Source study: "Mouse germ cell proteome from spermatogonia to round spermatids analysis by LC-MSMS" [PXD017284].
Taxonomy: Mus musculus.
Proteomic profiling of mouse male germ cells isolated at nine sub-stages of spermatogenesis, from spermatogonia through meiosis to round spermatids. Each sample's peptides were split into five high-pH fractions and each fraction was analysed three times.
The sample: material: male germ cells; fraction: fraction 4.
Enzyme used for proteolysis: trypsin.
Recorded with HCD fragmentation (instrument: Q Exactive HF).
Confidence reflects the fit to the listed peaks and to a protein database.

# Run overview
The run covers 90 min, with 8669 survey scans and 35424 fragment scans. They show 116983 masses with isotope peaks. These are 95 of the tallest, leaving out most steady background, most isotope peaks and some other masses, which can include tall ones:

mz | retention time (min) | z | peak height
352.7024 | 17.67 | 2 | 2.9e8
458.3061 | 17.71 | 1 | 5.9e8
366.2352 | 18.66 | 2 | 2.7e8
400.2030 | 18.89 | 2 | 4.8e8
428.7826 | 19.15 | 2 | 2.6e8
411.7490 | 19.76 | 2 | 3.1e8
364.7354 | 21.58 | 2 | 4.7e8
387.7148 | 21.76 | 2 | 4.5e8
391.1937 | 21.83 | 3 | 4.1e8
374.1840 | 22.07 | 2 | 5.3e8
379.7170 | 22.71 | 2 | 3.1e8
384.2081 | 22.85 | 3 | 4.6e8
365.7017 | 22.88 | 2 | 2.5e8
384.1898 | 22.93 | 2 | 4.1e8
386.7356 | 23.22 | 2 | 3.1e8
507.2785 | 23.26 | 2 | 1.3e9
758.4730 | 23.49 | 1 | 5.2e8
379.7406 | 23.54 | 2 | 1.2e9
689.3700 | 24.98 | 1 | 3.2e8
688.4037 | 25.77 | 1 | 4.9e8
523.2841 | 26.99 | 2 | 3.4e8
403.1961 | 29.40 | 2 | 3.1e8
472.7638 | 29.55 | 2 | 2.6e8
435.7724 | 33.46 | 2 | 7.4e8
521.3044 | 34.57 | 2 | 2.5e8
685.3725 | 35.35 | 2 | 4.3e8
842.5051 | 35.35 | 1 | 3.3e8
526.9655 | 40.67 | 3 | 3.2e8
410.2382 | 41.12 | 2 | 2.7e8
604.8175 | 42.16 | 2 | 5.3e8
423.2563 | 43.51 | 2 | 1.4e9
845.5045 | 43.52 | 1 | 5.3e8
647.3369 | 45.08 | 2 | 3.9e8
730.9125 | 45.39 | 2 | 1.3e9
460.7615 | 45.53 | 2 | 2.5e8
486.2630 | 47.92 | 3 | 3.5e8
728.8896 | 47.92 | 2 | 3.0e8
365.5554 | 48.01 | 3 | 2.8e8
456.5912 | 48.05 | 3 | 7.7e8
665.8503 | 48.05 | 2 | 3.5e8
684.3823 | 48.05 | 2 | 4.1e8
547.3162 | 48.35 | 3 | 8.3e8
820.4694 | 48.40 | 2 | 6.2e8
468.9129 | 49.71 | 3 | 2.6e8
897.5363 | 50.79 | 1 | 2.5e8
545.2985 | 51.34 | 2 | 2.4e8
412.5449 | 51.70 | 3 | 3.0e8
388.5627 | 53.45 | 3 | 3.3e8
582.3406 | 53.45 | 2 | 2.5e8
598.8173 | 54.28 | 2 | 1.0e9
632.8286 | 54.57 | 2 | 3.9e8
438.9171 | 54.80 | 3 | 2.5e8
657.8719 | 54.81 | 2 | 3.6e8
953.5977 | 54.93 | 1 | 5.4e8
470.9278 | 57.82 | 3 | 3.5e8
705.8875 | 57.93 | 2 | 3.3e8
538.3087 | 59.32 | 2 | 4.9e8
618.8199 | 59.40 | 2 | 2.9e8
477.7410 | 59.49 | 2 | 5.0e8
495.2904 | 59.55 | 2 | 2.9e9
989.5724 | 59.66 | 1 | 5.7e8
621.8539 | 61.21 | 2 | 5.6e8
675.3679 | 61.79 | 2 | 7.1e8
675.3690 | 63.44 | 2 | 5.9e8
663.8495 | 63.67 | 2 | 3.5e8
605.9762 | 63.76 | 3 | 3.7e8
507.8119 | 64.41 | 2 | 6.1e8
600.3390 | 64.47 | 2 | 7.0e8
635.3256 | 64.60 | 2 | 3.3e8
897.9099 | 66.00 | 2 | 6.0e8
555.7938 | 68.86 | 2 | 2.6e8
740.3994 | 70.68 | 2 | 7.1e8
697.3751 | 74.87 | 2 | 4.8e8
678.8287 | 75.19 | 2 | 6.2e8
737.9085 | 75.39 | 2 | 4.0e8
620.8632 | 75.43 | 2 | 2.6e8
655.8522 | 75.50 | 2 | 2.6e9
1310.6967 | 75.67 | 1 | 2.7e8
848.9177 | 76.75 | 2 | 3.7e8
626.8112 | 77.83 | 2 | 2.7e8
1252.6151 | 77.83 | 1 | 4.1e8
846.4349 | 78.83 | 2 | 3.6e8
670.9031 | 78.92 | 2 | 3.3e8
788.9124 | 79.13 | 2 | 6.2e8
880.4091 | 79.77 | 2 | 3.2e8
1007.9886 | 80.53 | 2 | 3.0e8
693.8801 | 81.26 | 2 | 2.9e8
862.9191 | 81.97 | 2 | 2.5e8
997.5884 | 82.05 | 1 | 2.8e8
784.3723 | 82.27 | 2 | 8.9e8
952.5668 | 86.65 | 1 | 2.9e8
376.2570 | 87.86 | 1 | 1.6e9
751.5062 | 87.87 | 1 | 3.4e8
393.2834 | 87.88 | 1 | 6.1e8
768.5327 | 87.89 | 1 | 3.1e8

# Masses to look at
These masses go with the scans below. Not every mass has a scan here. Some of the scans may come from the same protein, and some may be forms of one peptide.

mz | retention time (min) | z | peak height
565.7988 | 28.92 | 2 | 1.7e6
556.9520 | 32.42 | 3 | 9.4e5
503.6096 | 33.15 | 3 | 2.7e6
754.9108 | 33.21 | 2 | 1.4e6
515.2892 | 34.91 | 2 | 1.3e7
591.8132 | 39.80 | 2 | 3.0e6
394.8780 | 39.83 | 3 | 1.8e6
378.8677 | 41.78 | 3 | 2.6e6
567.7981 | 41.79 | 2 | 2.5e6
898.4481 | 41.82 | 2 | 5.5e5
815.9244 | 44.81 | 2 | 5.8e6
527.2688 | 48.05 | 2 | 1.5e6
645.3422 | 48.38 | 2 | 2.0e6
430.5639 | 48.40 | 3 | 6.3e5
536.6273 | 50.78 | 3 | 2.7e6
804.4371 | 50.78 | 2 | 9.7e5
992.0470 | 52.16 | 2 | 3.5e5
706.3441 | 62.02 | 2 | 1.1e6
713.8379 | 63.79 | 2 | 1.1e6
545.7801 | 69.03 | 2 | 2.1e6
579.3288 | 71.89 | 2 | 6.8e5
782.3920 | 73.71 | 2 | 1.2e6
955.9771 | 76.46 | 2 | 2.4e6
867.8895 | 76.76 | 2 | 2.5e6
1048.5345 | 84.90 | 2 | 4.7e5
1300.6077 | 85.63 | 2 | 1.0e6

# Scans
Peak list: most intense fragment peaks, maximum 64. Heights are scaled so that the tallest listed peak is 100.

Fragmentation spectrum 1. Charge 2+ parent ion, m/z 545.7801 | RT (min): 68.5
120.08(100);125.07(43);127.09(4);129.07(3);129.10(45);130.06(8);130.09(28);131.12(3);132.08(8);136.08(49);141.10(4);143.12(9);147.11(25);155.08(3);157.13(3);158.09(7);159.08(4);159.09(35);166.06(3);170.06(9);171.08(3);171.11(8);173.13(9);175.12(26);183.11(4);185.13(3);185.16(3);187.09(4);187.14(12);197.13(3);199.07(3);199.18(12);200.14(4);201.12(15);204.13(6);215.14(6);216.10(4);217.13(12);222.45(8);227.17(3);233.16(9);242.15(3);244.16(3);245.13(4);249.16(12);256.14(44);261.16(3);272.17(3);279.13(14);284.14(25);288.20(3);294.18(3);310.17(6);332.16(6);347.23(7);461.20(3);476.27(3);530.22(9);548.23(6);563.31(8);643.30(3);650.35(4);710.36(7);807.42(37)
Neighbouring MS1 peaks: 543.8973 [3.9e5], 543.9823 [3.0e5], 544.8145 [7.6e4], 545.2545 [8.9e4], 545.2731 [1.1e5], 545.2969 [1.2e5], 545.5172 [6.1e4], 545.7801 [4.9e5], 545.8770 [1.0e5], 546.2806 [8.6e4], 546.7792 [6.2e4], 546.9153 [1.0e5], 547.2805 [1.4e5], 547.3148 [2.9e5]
Suggested sequence: PWPFSESIK
Posterior probability: 99%
Fragment matches: 120.08 -> Imm-F, 129.10 -> y1-H2O, 130.09 -> y1-NH3, 147.11 -> y1, 159.09 -> Imm-W, 173.13 -> internal-SI-CO, 183.11 -> internal-SI-H2O, 201.12 -> internal-SI, 217.13 -> internal-PF-CO, 245.13 -> internal-PF, 256.14 -> a2, 284.14 -> b2, 332.16 -> internal-PFS, 347.23 -> y3, 461.20 -> internal-PFSE, 476.27 -> y4, 548.23 -> internal-PFSES, 563.31 -> y5, 710.36 -> y6, 807.42 -> y7

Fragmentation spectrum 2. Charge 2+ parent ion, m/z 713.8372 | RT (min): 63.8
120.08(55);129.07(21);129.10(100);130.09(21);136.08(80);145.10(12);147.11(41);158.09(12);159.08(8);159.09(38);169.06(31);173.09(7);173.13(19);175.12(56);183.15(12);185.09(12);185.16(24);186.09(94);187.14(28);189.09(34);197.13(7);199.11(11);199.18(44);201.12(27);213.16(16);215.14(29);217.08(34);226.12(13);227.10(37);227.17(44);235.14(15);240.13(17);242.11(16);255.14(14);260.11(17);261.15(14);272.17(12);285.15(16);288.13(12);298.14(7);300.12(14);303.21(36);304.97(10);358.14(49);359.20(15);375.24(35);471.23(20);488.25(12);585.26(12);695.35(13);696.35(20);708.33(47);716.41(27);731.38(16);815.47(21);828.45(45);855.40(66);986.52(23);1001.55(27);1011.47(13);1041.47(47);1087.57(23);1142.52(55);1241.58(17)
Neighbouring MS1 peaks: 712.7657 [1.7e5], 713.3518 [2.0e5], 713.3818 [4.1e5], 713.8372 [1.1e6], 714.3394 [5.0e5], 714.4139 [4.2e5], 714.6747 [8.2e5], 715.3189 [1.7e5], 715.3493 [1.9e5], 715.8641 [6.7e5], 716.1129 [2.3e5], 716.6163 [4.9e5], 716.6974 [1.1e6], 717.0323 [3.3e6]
Suggested sequence: GQVTWFGYESPR
Posterior probability: 99%
Fragment matches: 120.08 -> Imm-F, 136.08 -> Imm-Y, 158.09 -> a2, 159.09 -> Imm-W, 169.06 -> b2-NH3, 175.12 -> y1, 186.09 -> b2, 255.14 -> y2-NH3, 272.17 -> y2, 285.15 -> b3, 359.20 -> y3, 488.25 -> y4, 708.33 -> y6, 855.40 -> y7, 1041.47 -> y8, 1142.52 -> y9, 1241.58 -> y10

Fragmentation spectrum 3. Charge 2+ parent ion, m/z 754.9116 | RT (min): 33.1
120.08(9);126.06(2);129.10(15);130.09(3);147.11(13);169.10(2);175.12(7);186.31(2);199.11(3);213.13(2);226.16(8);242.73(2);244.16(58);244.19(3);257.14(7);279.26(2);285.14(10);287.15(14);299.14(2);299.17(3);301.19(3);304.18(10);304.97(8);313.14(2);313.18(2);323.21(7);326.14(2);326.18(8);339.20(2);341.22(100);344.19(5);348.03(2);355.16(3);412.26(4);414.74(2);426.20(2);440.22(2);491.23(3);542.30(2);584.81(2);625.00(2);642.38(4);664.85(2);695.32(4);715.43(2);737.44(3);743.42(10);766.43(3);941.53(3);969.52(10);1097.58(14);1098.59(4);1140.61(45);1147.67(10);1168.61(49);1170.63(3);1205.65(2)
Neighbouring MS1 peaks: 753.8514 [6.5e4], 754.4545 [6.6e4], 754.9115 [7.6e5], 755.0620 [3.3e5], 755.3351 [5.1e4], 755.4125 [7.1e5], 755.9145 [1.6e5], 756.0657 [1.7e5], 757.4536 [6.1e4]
Suggested sequence: FRPLQTPEQAPPK
Posterior probability: 99%
Fragment matches: 120.08 -> Imm-F, 129.10 -> y1-H2O, 130.09 -> y1-NH3, 147.11 -> y1, 169.10 -> internal-AP, 199.11 -> internal-TP, 226.16 -> y2-H2O, 244.16 -> y2, 287.15 -> b2-NH3, 304.18 -> b2, 323.21 -> y3-H2O, 341.22 -> y3, 355.16 -> internal-PEQ, 412.26 -> y4, 426.20 -> internal-PEQA, 584.81 -> b10^2, 642.38 -> b5, 715.43 -> a6, 743.42 -> b6, 969.52 -> b8, 1097.58 -> b9, 1140.61 -> a10, 1168.61 -> b10, 1205.65 -> y11

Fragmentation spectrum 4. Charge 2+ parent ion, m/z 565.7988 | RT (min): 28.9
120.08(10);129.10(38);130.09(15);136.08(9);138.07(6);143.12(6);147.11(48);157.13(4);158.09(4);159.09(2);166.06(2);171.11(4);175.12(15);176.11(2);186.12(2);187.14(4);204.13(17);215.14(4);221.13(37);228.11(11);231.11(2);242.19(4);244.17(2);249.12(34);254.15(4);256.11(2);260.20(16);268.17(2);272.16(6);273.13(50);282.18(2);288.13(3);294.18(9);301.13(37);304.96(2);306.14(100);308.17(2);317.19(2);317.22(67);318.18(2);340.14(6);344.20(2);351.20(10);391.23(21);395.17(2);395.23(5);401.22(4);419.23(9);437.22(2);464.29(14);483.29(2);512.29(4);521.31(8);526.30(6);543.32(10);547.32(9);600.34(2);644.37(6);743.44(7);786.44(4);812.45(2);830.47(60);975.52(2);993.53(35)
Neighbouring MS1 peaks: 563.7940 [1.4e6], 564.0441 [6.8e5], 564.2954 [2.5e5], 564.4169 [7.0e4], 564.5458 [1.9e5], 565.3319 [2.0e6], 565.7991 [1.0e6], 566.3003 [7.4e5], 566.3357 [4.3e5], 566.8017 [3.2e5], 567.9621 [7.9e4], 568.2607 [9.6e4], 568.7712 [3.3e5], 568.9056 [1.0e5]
Suggested sequence: HYSVTPLGTR
Posterior probability: 99%
Fragment matches: 136.08 -> Imm-Y, 158.09 -> y1-NH3, 175.12 -> y1, 254.15 -> internal-LGT-H2O, 268.17 -> internal-PLG, 272.16 -> internal-LGT, 273.13 -> a2, 301.13 -> b2, 526.30 -> y5-NH3, 543.32 -> y5, 644.37 -> y6, 743.44 -> y7, 812.45 -> y8-H2O, 830.47 -> y8, 975.52 -> y9-H2O, 993.53 -> y9

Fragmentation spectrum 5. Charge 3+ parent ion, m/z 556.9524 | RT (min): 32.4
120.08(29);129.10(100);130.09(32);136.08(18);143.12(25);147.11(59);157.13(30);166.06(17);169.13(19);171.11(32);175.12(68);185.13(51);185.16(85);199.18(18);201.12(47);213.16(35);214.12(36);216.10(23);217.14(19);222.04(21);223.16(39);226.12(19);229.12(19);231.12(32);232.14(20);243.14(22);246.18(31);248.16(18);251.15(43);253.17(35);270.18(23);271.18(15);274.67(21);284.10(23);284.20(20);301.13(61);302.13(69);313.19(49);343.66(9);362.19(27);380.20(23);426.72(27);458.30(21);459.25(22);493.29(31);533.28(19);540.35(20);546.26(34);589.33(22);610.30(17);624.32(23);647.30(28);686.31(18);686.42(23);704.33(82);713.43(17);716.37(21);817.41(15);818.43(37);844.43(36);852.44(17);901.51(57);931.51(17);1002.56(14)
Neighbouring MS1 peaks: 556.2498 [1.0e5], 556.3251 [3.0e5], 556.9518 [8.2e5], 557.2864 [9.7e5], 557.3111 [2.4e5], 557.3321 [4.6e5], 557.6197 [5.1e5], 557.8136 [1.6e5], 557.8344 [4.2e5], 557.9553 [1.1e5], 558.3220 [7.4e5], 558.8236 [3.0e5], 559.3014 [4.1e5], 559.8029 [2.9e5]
Suggested sequence: NKHIMIDLGTGNNNK
Posterior probability: 99%
Fragment matches: 129.10 -> y1-H2O, 130.09 -> y1-NH3, 147.11 -> y1, 216.10 -> internal-GTG, 226.12 -> b2-NH3, 243.14 -> b2, 343.66 -> y7-H2O^2, 362.19 -> b3-H2O, 380.20 -> b3, 426.72 -> b7^2, 493.29 -> b4, 546.26 -> y5, 624.32 -> b5, 647.30 -> y6, 686.31 -> y7-H2O, 704.33 -> y7, 817.41 -> y8, 852.44 -> b7

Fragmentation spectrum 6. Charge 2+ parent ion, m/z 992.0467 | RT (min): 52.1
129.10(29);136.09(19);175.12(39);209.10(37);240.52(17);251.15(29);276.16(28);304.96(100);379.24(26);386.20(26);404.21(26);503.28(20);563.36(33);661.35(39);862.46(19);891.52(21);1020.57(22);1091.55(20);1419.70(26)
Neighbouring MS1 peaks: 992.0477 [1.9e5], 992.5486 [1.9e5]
Suggested sequence: KLHALSQIETSIGTVQEK isolated at M+1
Posterior probability: 90%
Fragment matches: 129.10 -> y1-H2O, 209.10 -> internal-HA, 251.15 -> internal-LH, 276.16 -> y2, 379.24 -> b3, 386.20 -> y3-H2O, 404.21 -> y3, 503.28 -> y4, 563.36 -> b5, 661.35 -> y6, 862.46 -> y16-NH3^2, 891.52 -> b8, 1020.57 -> b9, 1091.55 -> y10, 1419.70 -> y13

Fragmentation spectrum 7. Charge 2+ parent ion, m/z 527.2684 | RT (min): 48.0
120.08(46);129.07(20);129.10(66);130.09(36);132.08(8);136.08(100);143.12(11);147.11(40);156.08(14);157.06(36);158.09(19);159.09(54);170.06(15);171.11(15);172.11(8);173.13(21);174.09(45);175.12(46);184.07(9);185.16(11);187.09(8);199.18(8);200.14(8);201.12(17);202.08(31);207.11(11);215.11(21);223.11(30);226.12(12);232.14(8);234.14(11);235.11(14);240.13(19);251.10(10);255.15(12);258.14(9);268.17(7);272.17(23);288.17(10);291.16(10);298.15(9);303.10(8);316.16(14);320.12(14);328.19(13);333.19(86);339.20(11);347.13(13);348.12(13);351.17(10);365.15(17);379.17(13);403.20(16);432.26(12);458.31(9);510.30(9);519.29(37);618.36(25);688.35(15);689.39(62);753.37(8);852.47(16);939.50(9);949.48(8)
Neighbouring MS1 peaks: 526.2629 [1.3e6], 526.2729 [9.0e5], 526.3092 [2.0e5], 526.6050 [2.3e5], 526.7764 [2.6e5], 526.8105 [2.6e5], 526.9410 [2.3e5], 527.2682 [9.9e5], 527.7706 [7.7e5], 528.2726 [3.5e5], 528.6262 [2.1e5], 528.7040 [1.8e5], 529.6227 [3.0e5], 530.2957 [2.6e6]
Suggested sequence: NSYAVSVWK
Posterior probability: 99%
Fragment matches: 129.10 -> y1-H2O, 130.09 -> y1-NH3, 136.08 -> Imm-Y, 143.12 -> internal-AV-CO, 147.11 -> y1, 159.09 -> Imm-W, 171.11 -> internal-AV, 174.09 -> a2, 184.07 -> b2-H2O, 202.08 -> b2, 207.11 -> internal-YA-CO, 223.11 -> internal-SY-CO, 235.11 -> internal-YA, 240.13 -> internal-AVS-H2O, 251.10 -> internal-SY, 258.14 -> internal-AVS, 316.16 -> y2-NH3, 333.19 -> y2, 347.13 -> b3-H2O, 348.12 -> b3-NH3, 365.15 -> b3, 432.26 -> y3, 519.29 -> y4, 618.36 -> y5, 689.39 -> y6, 852.47 -> y7, 939.50 -> y8

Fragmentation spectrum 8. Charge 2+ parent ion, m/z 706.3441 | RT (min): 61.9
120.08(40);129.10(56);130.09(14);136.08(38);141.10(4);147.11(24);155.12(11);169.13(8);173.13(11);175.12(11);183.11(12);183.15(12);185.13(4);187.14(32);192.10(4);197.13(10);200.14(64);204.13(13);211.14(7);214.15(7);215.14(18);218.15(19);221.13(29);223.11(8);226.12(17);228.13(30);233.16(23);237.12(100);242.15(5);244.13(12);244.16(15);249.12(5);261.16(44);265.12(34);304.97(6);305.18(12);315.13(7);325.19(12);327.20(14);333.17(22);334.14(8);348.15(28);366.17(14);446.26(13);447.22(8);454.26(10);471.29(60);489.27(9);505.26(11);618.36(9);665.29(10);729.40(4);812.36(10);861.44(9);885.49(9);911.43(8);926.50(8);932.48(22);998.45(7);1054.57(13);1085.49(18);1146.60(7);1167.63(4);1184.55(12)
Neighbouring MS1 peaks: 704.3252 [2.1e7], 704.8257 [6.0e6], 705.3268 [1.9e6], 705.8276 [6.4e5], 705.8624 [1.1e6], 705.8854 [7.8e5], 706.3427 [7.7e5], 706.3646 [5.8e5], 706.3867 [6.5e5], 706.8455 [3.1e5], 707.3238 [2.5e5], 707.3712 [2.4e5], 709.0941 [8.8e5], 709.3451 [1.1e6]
Suggested sequence: NLVSSVFC[Carbamidomethyl]TQEK
Posterior probability: 99%
Fragment matches: 120.08 -> Imm-F, 129.10 -> y1-H2O, 130.09 -> y1-NH3, 147.11 -> y1, 200.14 -> a2, 228.13 -> b2, 327.20 -> b3, 505.26 -> y4, 665.29 -> y5, 729.40 -> b7-H2O, 812.36 -> y6, 911.43 -> y7, 998.45 -> y8, 1085.49 -> y9, 1184.55 -> y10

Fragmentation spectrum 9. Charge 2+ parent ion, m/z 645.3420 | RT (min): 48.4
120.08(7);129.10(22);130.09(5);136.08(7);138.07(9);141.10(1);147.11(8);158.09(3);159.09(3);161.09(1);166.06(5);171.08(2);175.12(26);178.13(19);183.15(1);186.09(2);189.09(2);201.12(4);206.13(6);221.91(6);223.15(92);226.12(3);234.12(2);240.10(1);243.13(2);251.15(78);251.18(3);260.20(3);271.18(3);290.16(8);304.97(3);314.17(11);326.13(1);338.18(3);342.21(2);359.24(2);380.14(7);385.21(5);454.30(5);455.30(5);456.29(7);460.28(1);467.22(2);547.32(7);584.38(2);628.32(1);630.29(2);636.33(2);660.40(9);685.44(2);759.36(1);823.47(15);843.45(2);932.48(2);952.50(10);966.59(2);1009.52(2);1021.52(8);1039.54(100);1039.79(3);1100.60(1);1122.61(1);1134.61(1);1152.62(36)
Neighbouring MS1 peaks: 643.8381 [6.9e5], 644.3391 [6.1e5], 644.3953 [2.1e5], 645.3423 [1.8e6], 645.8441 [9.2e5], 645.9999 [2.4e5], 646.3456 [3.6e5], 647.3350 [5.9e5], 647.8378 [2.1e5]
Suggested sequence: HLSEYISTALR
Posterior probability: 99%
Fragment matches: 136.08 -> Imm-Y, 158.09 -> y1-NH3, 161.09 -> internal-ST-CO, 171.08 -> internal-ST-H2O, 175.12 -> y1, 189.09 -> internal-ST, 201.12 -> internal-LS, 223.15 -> a2, 251.15 -> b2, 271.18 -> y2-NH3, 338.18 -> b3, 342.21 -> y3-NH3, 359.24 -> y3, 380.14 -> internal-SEY, 467.22 -> b4, 547.32 -> y5, 630.29 -> b5, 660.40 -> y6, 823.47 -> y7, 952.50 -> y8, 1021.52 -> y9-H2O, 1039.54 -> y9, 1134.61 -> y10-H2O, 1152.62 -> y10

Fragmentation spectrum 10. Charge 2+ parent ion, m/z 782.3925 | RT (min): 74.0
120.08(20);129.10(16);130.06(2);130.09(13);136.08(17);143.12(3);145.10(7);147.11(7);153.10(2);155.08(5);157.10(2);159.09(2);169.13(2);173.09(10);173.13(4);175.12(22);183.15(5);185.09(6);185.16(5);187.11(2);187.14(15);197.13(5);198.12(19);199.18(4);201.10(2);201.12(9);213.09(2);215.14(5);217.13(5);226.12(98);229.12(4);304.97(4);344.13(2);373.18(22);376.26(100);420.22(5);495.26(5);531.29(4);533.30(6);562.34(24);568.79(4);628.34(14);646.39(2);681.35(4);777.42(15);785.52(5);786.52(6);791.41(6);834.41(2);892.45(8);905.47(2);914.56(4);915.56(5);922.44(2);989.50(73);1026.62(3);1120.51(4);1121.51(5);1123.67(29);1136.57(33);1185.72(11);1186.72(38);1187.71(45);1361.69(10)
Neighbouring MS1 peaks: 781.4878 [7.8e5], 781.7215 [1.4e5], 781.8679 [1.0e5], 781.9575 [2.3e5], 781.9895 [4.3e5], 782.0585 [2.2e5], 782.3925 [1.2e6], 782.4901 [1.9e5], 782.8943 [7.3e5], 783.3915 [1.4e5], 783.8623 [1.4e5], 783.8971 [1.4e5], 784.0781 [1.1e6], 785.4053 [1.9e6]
Suggested sequence: TTPQFPDMILSASR
Posterior probability: 99%
Fragment matches: 120.08 -> Imm-F, 175.12 -> y1, 185.09 -> b2-H2O, 344.13 -> internal-PDM, 373.18 -> internal-PQF, 420.22 -> y4, 495.26 -> y9^2, 533.30 -> y5, 568.79 -> y10^2, 646.39 -> y6, 681.35 -> y12^2, 777.42 -> y7, 892.45 -> y8, 989.50 -> y9, 1136.57 -> y10, 1361.69 -> y12

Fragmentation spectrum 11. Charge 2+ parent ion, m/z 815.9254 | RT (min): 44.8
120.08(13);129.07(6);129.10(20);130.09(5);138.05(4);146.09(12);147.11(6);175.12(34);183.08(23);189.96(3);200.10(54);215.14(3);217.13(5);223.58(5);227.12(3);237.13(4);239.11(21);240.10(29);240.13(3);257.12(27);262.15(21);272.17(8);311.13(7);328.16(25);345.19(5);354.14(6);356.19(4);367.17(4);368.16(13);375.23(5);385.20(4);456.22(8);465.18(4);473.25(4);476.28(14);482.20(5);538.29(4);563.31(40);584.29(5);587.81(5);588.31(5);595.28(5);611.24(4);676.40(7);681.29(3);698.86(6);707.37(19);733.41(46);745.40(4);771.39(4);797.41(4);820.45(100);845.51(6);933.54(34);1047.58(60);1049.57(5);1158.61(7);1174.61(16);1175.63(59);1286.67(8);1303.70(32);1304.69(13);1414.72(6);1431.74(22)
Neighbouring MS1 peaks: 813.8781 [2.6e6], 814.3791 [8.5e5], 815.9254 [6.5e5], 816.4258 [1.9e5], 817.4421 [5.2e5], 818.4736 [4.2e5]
Suggested sequence: AQQQQNLSGLSTLSR
Posterior probability: 99%
Fragment matches: 175.12 -> y1, 183.08 -> b2-NH3, 200.10 -> b2, 215.14 -> internal-TL, 257.12 -> internal-QQ, 262.15 -> y2, 311.13 -> b3-NH3, 328.16 -> b3, 356.19 -> internal-QNL, 375.23 -> y3, 456.22 -> b4, 476.28 -> y4, 563.31 -> y5, 676.40 -> y6, 681.29 -> b6-NH3, 707.37 -> y13-H2O^2, 733.41 -> y7, 820.45 -> y8, 933.54 -> y9, 1047.58 -> y10, 1158.61 -> y11-NH3, 1175.63 -> y11, 1286.67 -> y12-NH3, 1303.70 -> y12, 1414.72 -> y13-NH3, 1431.74 -> y13

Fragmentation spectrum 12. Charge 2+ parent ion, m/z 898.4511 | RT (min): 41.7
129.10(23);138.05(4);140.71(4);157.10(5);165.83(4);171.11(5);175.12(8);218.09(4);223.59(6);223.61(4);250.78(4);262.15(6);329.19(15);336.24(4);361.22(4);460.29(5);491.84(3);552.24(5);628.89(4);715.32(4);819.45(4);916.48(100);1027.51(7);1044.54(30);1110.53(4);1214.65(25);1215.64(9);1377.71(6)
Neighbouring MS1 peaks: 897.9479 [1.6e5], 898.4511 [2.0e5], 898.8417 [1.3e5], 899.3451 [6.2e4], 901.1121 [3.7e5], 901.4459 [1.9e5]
Suggested sequence: GVSSSYGLQPSNSAVVSR isolated at M+1
Posterior probability: 99%
Fragment matches: 129.10 -> a2, 157.10 -> b2, 171.11 -> internal-GL, 175.12 -> y1, 262.15 -> y2, 361.22 -> y3, 460.29 -> y4, 916.48 -> y9, 1027.51 -> y10-NH3, 1044.54 -> y10, 1214.65 -> y12, 1377.71 -> y13

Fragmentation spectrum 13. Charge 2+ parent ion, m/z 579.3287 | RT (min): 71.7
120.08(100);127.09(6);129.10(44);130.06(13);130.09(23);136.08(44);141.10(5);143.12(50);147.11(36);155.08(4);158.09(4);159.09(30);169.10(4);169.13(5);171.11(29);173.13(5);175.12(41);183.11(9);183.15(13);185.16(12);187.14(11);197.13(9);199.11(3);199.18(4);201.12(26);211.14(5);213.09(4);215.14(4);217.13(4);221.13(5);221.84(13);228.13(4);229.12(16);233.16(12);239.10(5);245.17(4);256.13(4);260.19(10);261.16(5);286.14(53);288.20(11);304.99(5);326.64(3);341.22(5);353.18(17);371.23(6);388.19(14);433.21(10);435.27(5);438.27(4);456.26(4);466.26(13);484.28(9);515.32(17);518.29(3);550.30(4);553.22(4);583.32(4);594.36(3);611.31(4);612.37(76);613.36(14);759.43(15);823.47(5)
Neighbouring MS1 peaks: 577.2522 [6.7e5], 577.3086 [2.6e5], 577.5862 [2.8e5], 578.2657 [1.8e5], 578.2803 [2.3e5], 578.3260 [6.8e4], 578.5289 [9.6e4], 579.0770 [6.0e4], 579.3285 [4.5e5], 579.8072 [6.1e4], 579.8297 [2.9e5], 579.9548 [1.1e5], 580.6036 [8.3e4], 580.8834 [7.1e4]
Suggested sequence: GLDLFPPSAIK
Posterior probability: 99%
Fragment matches: 120.08 -> Imm-F, 129.10 -> y1-H2O, 130.09 -> y1-NH3, 143.12 -> a2, 147.11 -> y1, 171.11 -> b2, 201.12 -> internal-LD-CO, 229.12 -> internal-LD, 233.16 -> internal-LF-CO, 256.13 -> internal-PSA, 260.19 -> y2, 261.16 -> internal-LF, 286.14 -> b3, 353.18 -> internal-PPSA, 466.26 -> internal-PPSAI, 515.32 -> y5, 594.36 -> y6-H2O, 612.37 -> y6, 759.43 -> y7

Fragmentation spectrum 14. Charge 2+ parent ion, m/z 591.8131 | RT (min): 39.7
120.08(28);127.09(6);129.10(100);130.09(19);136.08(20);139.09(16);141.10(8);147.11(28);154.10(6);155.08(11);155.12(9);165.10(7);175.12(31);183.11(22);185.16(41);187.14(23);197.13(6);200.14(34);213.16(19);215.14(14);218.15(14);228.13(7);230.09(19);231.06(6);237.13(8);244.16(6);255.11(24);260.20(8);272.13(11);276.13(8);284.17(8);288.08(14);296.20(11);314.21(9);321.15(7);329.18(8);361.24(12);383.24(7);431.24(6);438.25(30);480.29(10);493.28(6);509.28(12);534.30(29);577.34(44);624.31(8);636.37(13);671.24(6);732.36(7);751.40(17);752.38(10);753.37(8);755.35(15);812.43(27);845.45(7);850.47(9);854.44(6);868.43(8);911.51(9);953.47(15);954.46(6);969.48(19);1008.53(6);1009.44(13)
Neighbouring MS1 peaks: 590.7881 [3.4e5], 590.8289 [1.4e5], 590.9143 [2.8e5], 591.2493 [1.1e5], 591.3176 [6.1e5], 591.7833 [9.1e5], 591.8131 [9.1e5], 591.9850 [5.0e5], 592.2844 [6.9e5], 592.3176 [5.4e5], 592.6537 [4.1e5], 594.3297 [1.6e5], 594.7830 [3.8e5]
Suggested sequence: DRVPTYLYR
Posterior probability: 99%
Fragment matches: 136.08 -> Imm-Y, 175.12 -> y1, 255.11 -> b2-NH3, 272.13 -> b2, 321.15 -> y2-NH3, 534.30 -> y8^2, 732.36 -> b6, 812.43 -> y6, 845.45 -> b7

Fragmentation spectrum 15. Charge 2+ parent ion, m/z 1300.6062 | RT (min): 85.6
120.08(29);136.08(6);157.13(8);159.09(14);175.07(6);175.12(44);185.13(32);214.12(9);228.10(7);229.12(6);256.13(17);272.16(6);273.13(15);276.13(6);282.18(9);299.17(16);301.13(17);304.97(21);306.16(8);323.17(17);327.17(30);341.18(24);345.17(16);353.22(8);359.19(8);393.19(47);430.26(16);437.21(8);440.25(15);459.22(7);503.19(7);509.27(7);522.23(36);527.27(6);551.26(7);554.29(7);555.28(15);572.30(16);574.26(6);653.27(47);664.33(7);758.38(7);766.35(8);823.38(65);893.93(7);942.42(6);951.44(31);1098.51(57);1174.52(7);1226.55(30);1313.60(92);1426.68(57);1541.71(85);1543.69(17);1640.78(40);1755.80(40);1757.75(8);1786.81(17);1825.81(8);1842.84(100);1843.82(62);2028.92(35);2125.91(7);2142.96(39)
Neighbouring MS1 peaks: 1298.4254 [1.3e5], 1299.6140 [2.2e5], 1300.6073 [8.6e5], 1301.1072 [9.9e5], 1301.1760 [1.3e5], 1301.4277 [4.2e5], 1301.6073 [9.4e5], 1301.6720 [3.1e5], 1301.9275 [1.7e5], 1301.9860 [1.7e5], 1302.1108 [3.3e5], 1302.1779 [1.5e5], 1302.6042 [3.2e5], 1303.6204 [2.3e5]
Suggested sequence: IASSVNWSDVDLSQFQGLMESMR
Posterior probability: 99%
Fragment matches: 120.08 -> Imm-F, 157.13 -> a2, 159.09 -> Imm-W, 175.07 -> internal-SS, 175.12 -> y1, 185.13 -> b2, 214.12 -> internal-VN, 229.12 -> internal-DL, 272.16 -> b3, 276.13 -> internal-QF, 299.17 -> internal-QGL, 306.16 -> y2, 341.18 -> b4-H2O, 345.17 -> internal-ASSV, 359.19 -> b4, 393.19 -> y3, 440.25 -> b5-H2O, 503.19 -> internal-NWSD, 522.23 -> y4, 554.29 -> b6-H2O, 555.28 -> b6-NH3, 572.30 -> b6, 653.27 -> y5, 758.38 -> b7, 766.35 -> y6, 823.38 -> y7, 942.42 -> b9-H2O, 951.44 -> y8, 1098.51 -> y9, 1174.52 -> b11, 1226.55 -> y10, 1313.60 -> y11, 1426.68 -> y12, 1541.71 -> y13, 1640.78 -> y14, 1755.80 -> y15, 1825.81 -> y16-NH3, 1842.84 -> y16, 2028.92 -> y17, 2125.91 -> y18-NH3, 2142.96 -> y18

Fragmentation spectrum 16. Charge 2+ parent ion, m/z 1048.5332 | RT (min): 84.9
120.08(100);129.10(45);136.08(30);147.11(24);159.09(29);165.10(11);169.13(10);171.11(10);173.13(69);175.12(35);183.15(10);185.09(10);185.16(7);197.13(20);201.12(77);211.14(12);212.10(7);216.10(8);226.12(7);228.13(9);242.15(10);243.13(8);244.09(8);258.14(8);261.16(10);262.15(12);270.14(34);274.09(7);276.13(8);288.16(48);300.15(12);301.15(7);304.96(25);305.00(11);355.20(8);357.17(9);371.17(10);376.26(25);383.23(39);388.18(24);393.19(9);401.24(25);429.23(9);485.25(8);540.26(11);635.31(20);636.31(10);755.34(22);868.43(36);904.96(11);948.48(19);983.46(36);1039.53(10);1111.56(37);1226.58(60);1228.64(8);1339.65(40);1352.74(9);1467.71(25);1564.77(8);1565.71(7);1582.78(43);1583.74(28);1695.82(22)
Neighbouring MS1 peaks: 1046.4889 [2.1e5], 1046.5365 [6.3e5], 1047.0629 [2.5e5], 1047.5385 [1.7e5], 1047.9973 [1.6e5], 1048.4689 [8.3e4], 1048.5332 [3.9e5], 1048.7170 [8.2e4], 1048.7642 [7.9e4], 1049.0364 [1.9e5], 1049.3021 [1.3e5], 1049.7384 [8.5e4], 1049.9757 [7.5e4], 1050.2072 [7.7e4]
Suggested sequence: SISLLDQLDKDINTFSMR
Posterior probability: 99%
Fragment matches: 120.08 -> Imm-F, 173.13 -> a2, 175.12 -> y1, 201.12 -> b2, 216.10 -> internal-NT, 228.13 -> internal-IN, 242.15 -> internal-QL, 244.09 -> internal-DQ, 270.14 -> b3-H2O, 288.16 -> b3, 383.23 -> b4-H2O, 393.19 -> y3, 401.24 -> b4, 429.23 -> internal-SLLD, 540.26 -> y4, 755.34 -> y6, 868.43 -> y7, 904.96 -> y15^2, 948.48 -> y16^2, 983.46 -> y8, 1039.53 -> precursor-H2O^2, 1111.56 -> y9, 1226.58 -> y10, 1228.64 -> b11, 1339.65 -> y11, 1467.71 -> y12, 1565.71 -> y13-NH3, 1695.82 -> y14

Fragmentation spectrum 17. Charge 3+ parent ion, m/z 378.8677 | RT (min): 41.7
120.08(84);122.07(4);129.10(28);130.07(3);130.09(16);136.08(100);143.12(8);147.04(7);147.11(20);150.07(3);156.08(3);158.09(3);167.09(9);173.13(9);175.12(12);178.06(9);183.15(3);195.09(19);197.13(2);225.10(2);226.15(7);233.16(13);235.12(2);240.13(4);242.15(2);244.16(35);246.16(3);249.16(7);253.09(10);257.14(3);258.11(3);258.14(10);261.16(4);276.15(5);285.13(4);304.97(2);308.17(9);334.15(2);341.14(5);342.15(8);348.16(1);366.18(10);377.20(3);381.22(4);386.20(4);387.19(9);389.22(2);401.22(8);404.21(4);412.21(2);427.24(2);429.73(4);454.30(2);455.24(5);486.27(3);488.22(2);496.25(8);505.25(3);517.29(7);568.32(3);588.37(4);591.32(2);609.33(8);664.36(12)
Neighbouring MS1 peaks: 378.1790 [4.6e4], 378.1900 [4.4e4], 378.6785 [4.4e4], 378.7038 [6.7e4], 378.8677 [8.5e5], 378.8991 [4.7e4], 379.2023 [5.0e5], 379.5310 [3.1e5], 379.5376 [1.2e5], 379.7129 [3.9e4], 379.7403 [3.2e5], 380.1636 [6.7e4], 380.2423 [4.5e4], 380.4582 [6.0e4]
Suggested sequence: YLGHFLQEK
Posterior probability: 99%
Fragment matches: 120.08 -> Imm-F, 129.10 -> y1-H2O, 130.09 -> y1-NH3, 136.08 -> Imm-Y, 147.11 -> y1, 167.09 -> internal-GH-CO, 195.09 -> internal-GH, 233.16 -> internal-FL-CO, 249.16 -> a2, 257.14 -> internal-HF-CO, 258.11 -> internal-QE, 258.14 -> y2-H2O, 261.16 -> internal-FL, 276.15 -> y2, 285.13 -> internal-HF, 308.17 -> internal-LGH, 342.15 -> internal-GHF, 386.20 -> y3-H2O, 387.19 -> y3-NH3, 389.22 -> internal-FLQ, 401.22 -> y6^2, 404.21 -> y3, 429.73 -> y7^2, 455.24 -> internal-LGHF, 486.27 -> y8^2, 517.29 -> y4, 664.36 -> y5

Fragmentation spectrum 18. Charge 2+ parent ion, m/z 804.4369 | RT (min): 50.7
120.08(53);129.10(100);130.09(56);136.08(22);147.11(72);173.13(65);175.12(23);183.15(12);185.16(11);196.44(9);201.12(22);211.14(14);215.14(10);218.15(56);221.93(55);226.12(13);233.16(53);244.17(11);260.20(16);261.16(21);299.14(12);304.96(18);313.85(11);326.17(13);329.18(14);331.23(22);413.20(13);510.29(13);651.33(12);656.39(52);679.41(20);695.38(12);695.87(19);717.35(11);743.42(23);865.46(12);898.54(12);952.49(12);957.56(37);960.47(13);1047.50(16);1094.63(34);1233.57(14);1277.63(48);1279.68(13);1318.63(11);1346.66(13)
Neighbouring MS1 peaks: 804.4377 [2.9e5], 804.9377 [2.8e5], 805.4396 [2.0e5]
Suggested sequence: SIQGQHTISPLDLAK
Posterior probability: 99%
Fragment matches: 129.10 -> y1-H2O, 130.09 -> y1-NH3, 147.11 -> y1, 173.13 -> a2, 183.15 -> internal-PL-CO, 201.12 -> b2, 211.14 -> internal-PL, 215.14 -> internal-TI, 218.15 -> y2, 326.17 -> internal-PLD, 329.18 -> b3, 331.23 -> y3, 413.20 -> internal-SPLD, 510.29 -> internal-PLDLA, 651.33 -> b6, 656.39 -> y6, 695.38 -> y13-H2O^2, 695.87 -> b13^2, 743.42 -> y7, 865.46 -> b8, 952.49 -> b9, 957.56 -> y9, 1094.63 -> y10, 1277.63 -> b12, 1279.68 -> y12

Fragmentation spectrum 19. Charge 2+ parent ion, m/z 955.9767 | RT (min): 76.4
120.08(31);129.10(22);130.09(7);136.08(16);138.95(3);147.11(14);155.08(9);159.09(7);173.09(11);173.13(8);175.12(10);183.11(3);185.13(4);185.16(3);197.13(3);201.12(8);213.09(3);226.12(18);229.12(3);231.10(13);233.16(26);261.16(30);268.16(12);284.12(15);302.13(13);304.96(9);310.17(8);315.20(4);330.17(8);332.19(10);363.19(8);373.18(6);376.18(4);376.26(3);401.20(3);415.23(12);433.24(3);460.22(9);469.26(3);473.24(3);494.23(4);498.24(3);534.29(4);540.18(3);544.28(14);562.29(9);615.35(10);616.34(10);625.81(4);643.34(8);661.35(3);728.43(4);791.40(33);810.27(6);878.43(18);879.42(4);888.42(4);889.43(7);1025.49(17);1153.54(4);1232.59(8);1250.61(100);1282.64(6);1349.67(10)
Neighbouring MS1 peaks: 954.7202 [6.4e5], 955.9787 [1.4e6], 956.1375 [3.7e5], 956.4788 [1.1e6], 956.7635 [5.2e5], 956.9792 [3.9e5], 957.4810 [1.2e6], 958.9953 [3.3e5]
Suggested sequence: FLATEVPQFSPSLMSEK
Posterior probability: 99%
Fragment matches: 120.08 -> Imm-F, 129.10 -> y1-H2O, 130.09 -> y1-NH3, 147.11 -> y1, 155.08 -> internal-AT-H2O, 173.09 -> internal-AT, 173.13 -> internal-SL-CO, 183.11 -> internal-SL-H2O, 185.13 -> internal-LA, 197.13 -> internal-VP, 201.12 -> internal-SL, 213.09 -> internal-TE-H2O, 226.12 -> internal-PQ, 229.12 -> internal-EV, 231.10 -> internal-TE, 233.16 -> a2, 261.16 -> b2, 284.12 -> internal-ATE-H2O, 302.13 -> internal-ATE, 330.17 -> internal-TEV, 332.19 -> b3, 363.19 -> y3, 373.18 -> internal-PQF, 401.20 -> internal-ATEV, 415.23 -> b4-H2O, 433.24 -> b4, 460.22 -> internal-PQFS, 494.23 -> y4, 534.29 -> a5, 544.28 -> b5-H2O, 562.29 -> b5, 625.81 -> y11^2, 643.34 -> b6-H2O, 661.35 -> b6, 791.40 -> y7, 878.43 -> y8, 1025.49 -> y9, 1232.59 -> y11-H2O, 1250.61 -> y11, 1349.67 -> y12

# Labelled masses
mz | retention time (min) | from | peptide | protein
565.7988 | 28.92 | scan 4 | HYSVTPLGTR | Smg1
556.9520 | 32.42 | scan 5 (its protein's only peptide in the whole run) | NKHIMIDLGTGNNNK | Txnl4a (rests on one peptide)
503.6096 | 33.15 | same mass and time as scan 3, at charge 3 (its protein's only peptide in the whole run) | FRPLQTPEQAPPK | Rrp8 (rests on one peptide)
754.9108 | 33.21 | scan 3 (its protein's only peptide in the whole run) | FRPLQTPEQAPPK | Rrp8 (rests on one peptide)
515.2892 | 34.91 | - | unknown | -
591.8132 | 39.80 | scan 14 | DRVPTYLYR | Casp7
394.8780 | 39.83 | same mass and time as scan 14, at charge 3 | DRVPTYLYR | Casp7
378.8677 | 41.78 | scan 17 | YLGHFLQEK | Atg2b
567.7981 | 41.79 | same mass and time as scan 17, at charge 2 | YLGHFLQEK | Atg2b
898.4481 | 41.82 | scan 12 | GVSSSYGLQPSNSAVVSR isolated at M+1 | Smg1
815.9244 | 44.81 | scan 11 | AQQQQNLSGLSTLSR | Smg1
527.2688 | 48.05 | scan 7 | NSYAVSVWK | Smg1
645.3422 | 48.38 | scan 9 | HLSEYISTALR | Rundc3b
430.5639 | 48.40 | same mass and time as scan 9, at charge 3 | HLSEYISTALR | Rundc3b
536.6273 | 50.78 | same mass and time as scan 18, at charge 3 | SIQGQHTISPLDLAK | Pcbp1
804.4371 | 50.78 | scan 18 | SIQGQHTISPLDLAK | Pcbp1
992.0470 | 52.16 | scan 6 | KLHALSQIETSIGTVQEK isolated at M+1 | Smg1
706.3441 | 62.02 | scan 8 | NLVSSVFC[Carbamidomethyl]TQEK | Txlng
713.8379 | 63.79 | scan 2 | GQVTWFGYESPR | Rundc3b
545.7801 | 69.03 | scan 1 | PWPFSESIK | Atg2b
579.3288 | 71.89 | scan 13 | GLDLFPPSAIK | Tdrd1
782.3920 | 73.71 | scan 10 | TTPQFPDMILSASR | Rack1
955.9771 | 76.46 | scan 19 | FLATEVPQFSPSLMSEK | Cnnm4
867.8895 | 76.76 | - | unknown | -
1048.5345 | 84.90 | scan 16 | SISLLDQLDKDINTFSMR | Nop56
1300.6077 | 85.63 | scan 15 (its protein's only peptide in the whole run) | IASSVNWSDVDLSQFQGLMESMR | Foxj3 (rests on one peptide)

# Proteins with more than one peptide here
- Scans 1 and 17: 2 peptides of Autophagy-related protein 2 homolog B (Atg2b, Q80XK6). These scans cover residues 2-10 and 21-29 of its 2075 residues.
- Scans 2 and 9: 2 peptides of RUN domain-containing protein 3B (Rundc3b, Q6PDC0). These scans cover residues 81-92 and 138-148 of its 408 residues.
- Scans 4, 6, 7, 11 and 12: 5 peptides of Serine/threonine-protein kinase SMG1 (Smg1, Q8BKX6). These scans cover residues 49-66, 1547-1561, 2190-2199, 3229-3246 and 3603-3611 of its 3658 residues.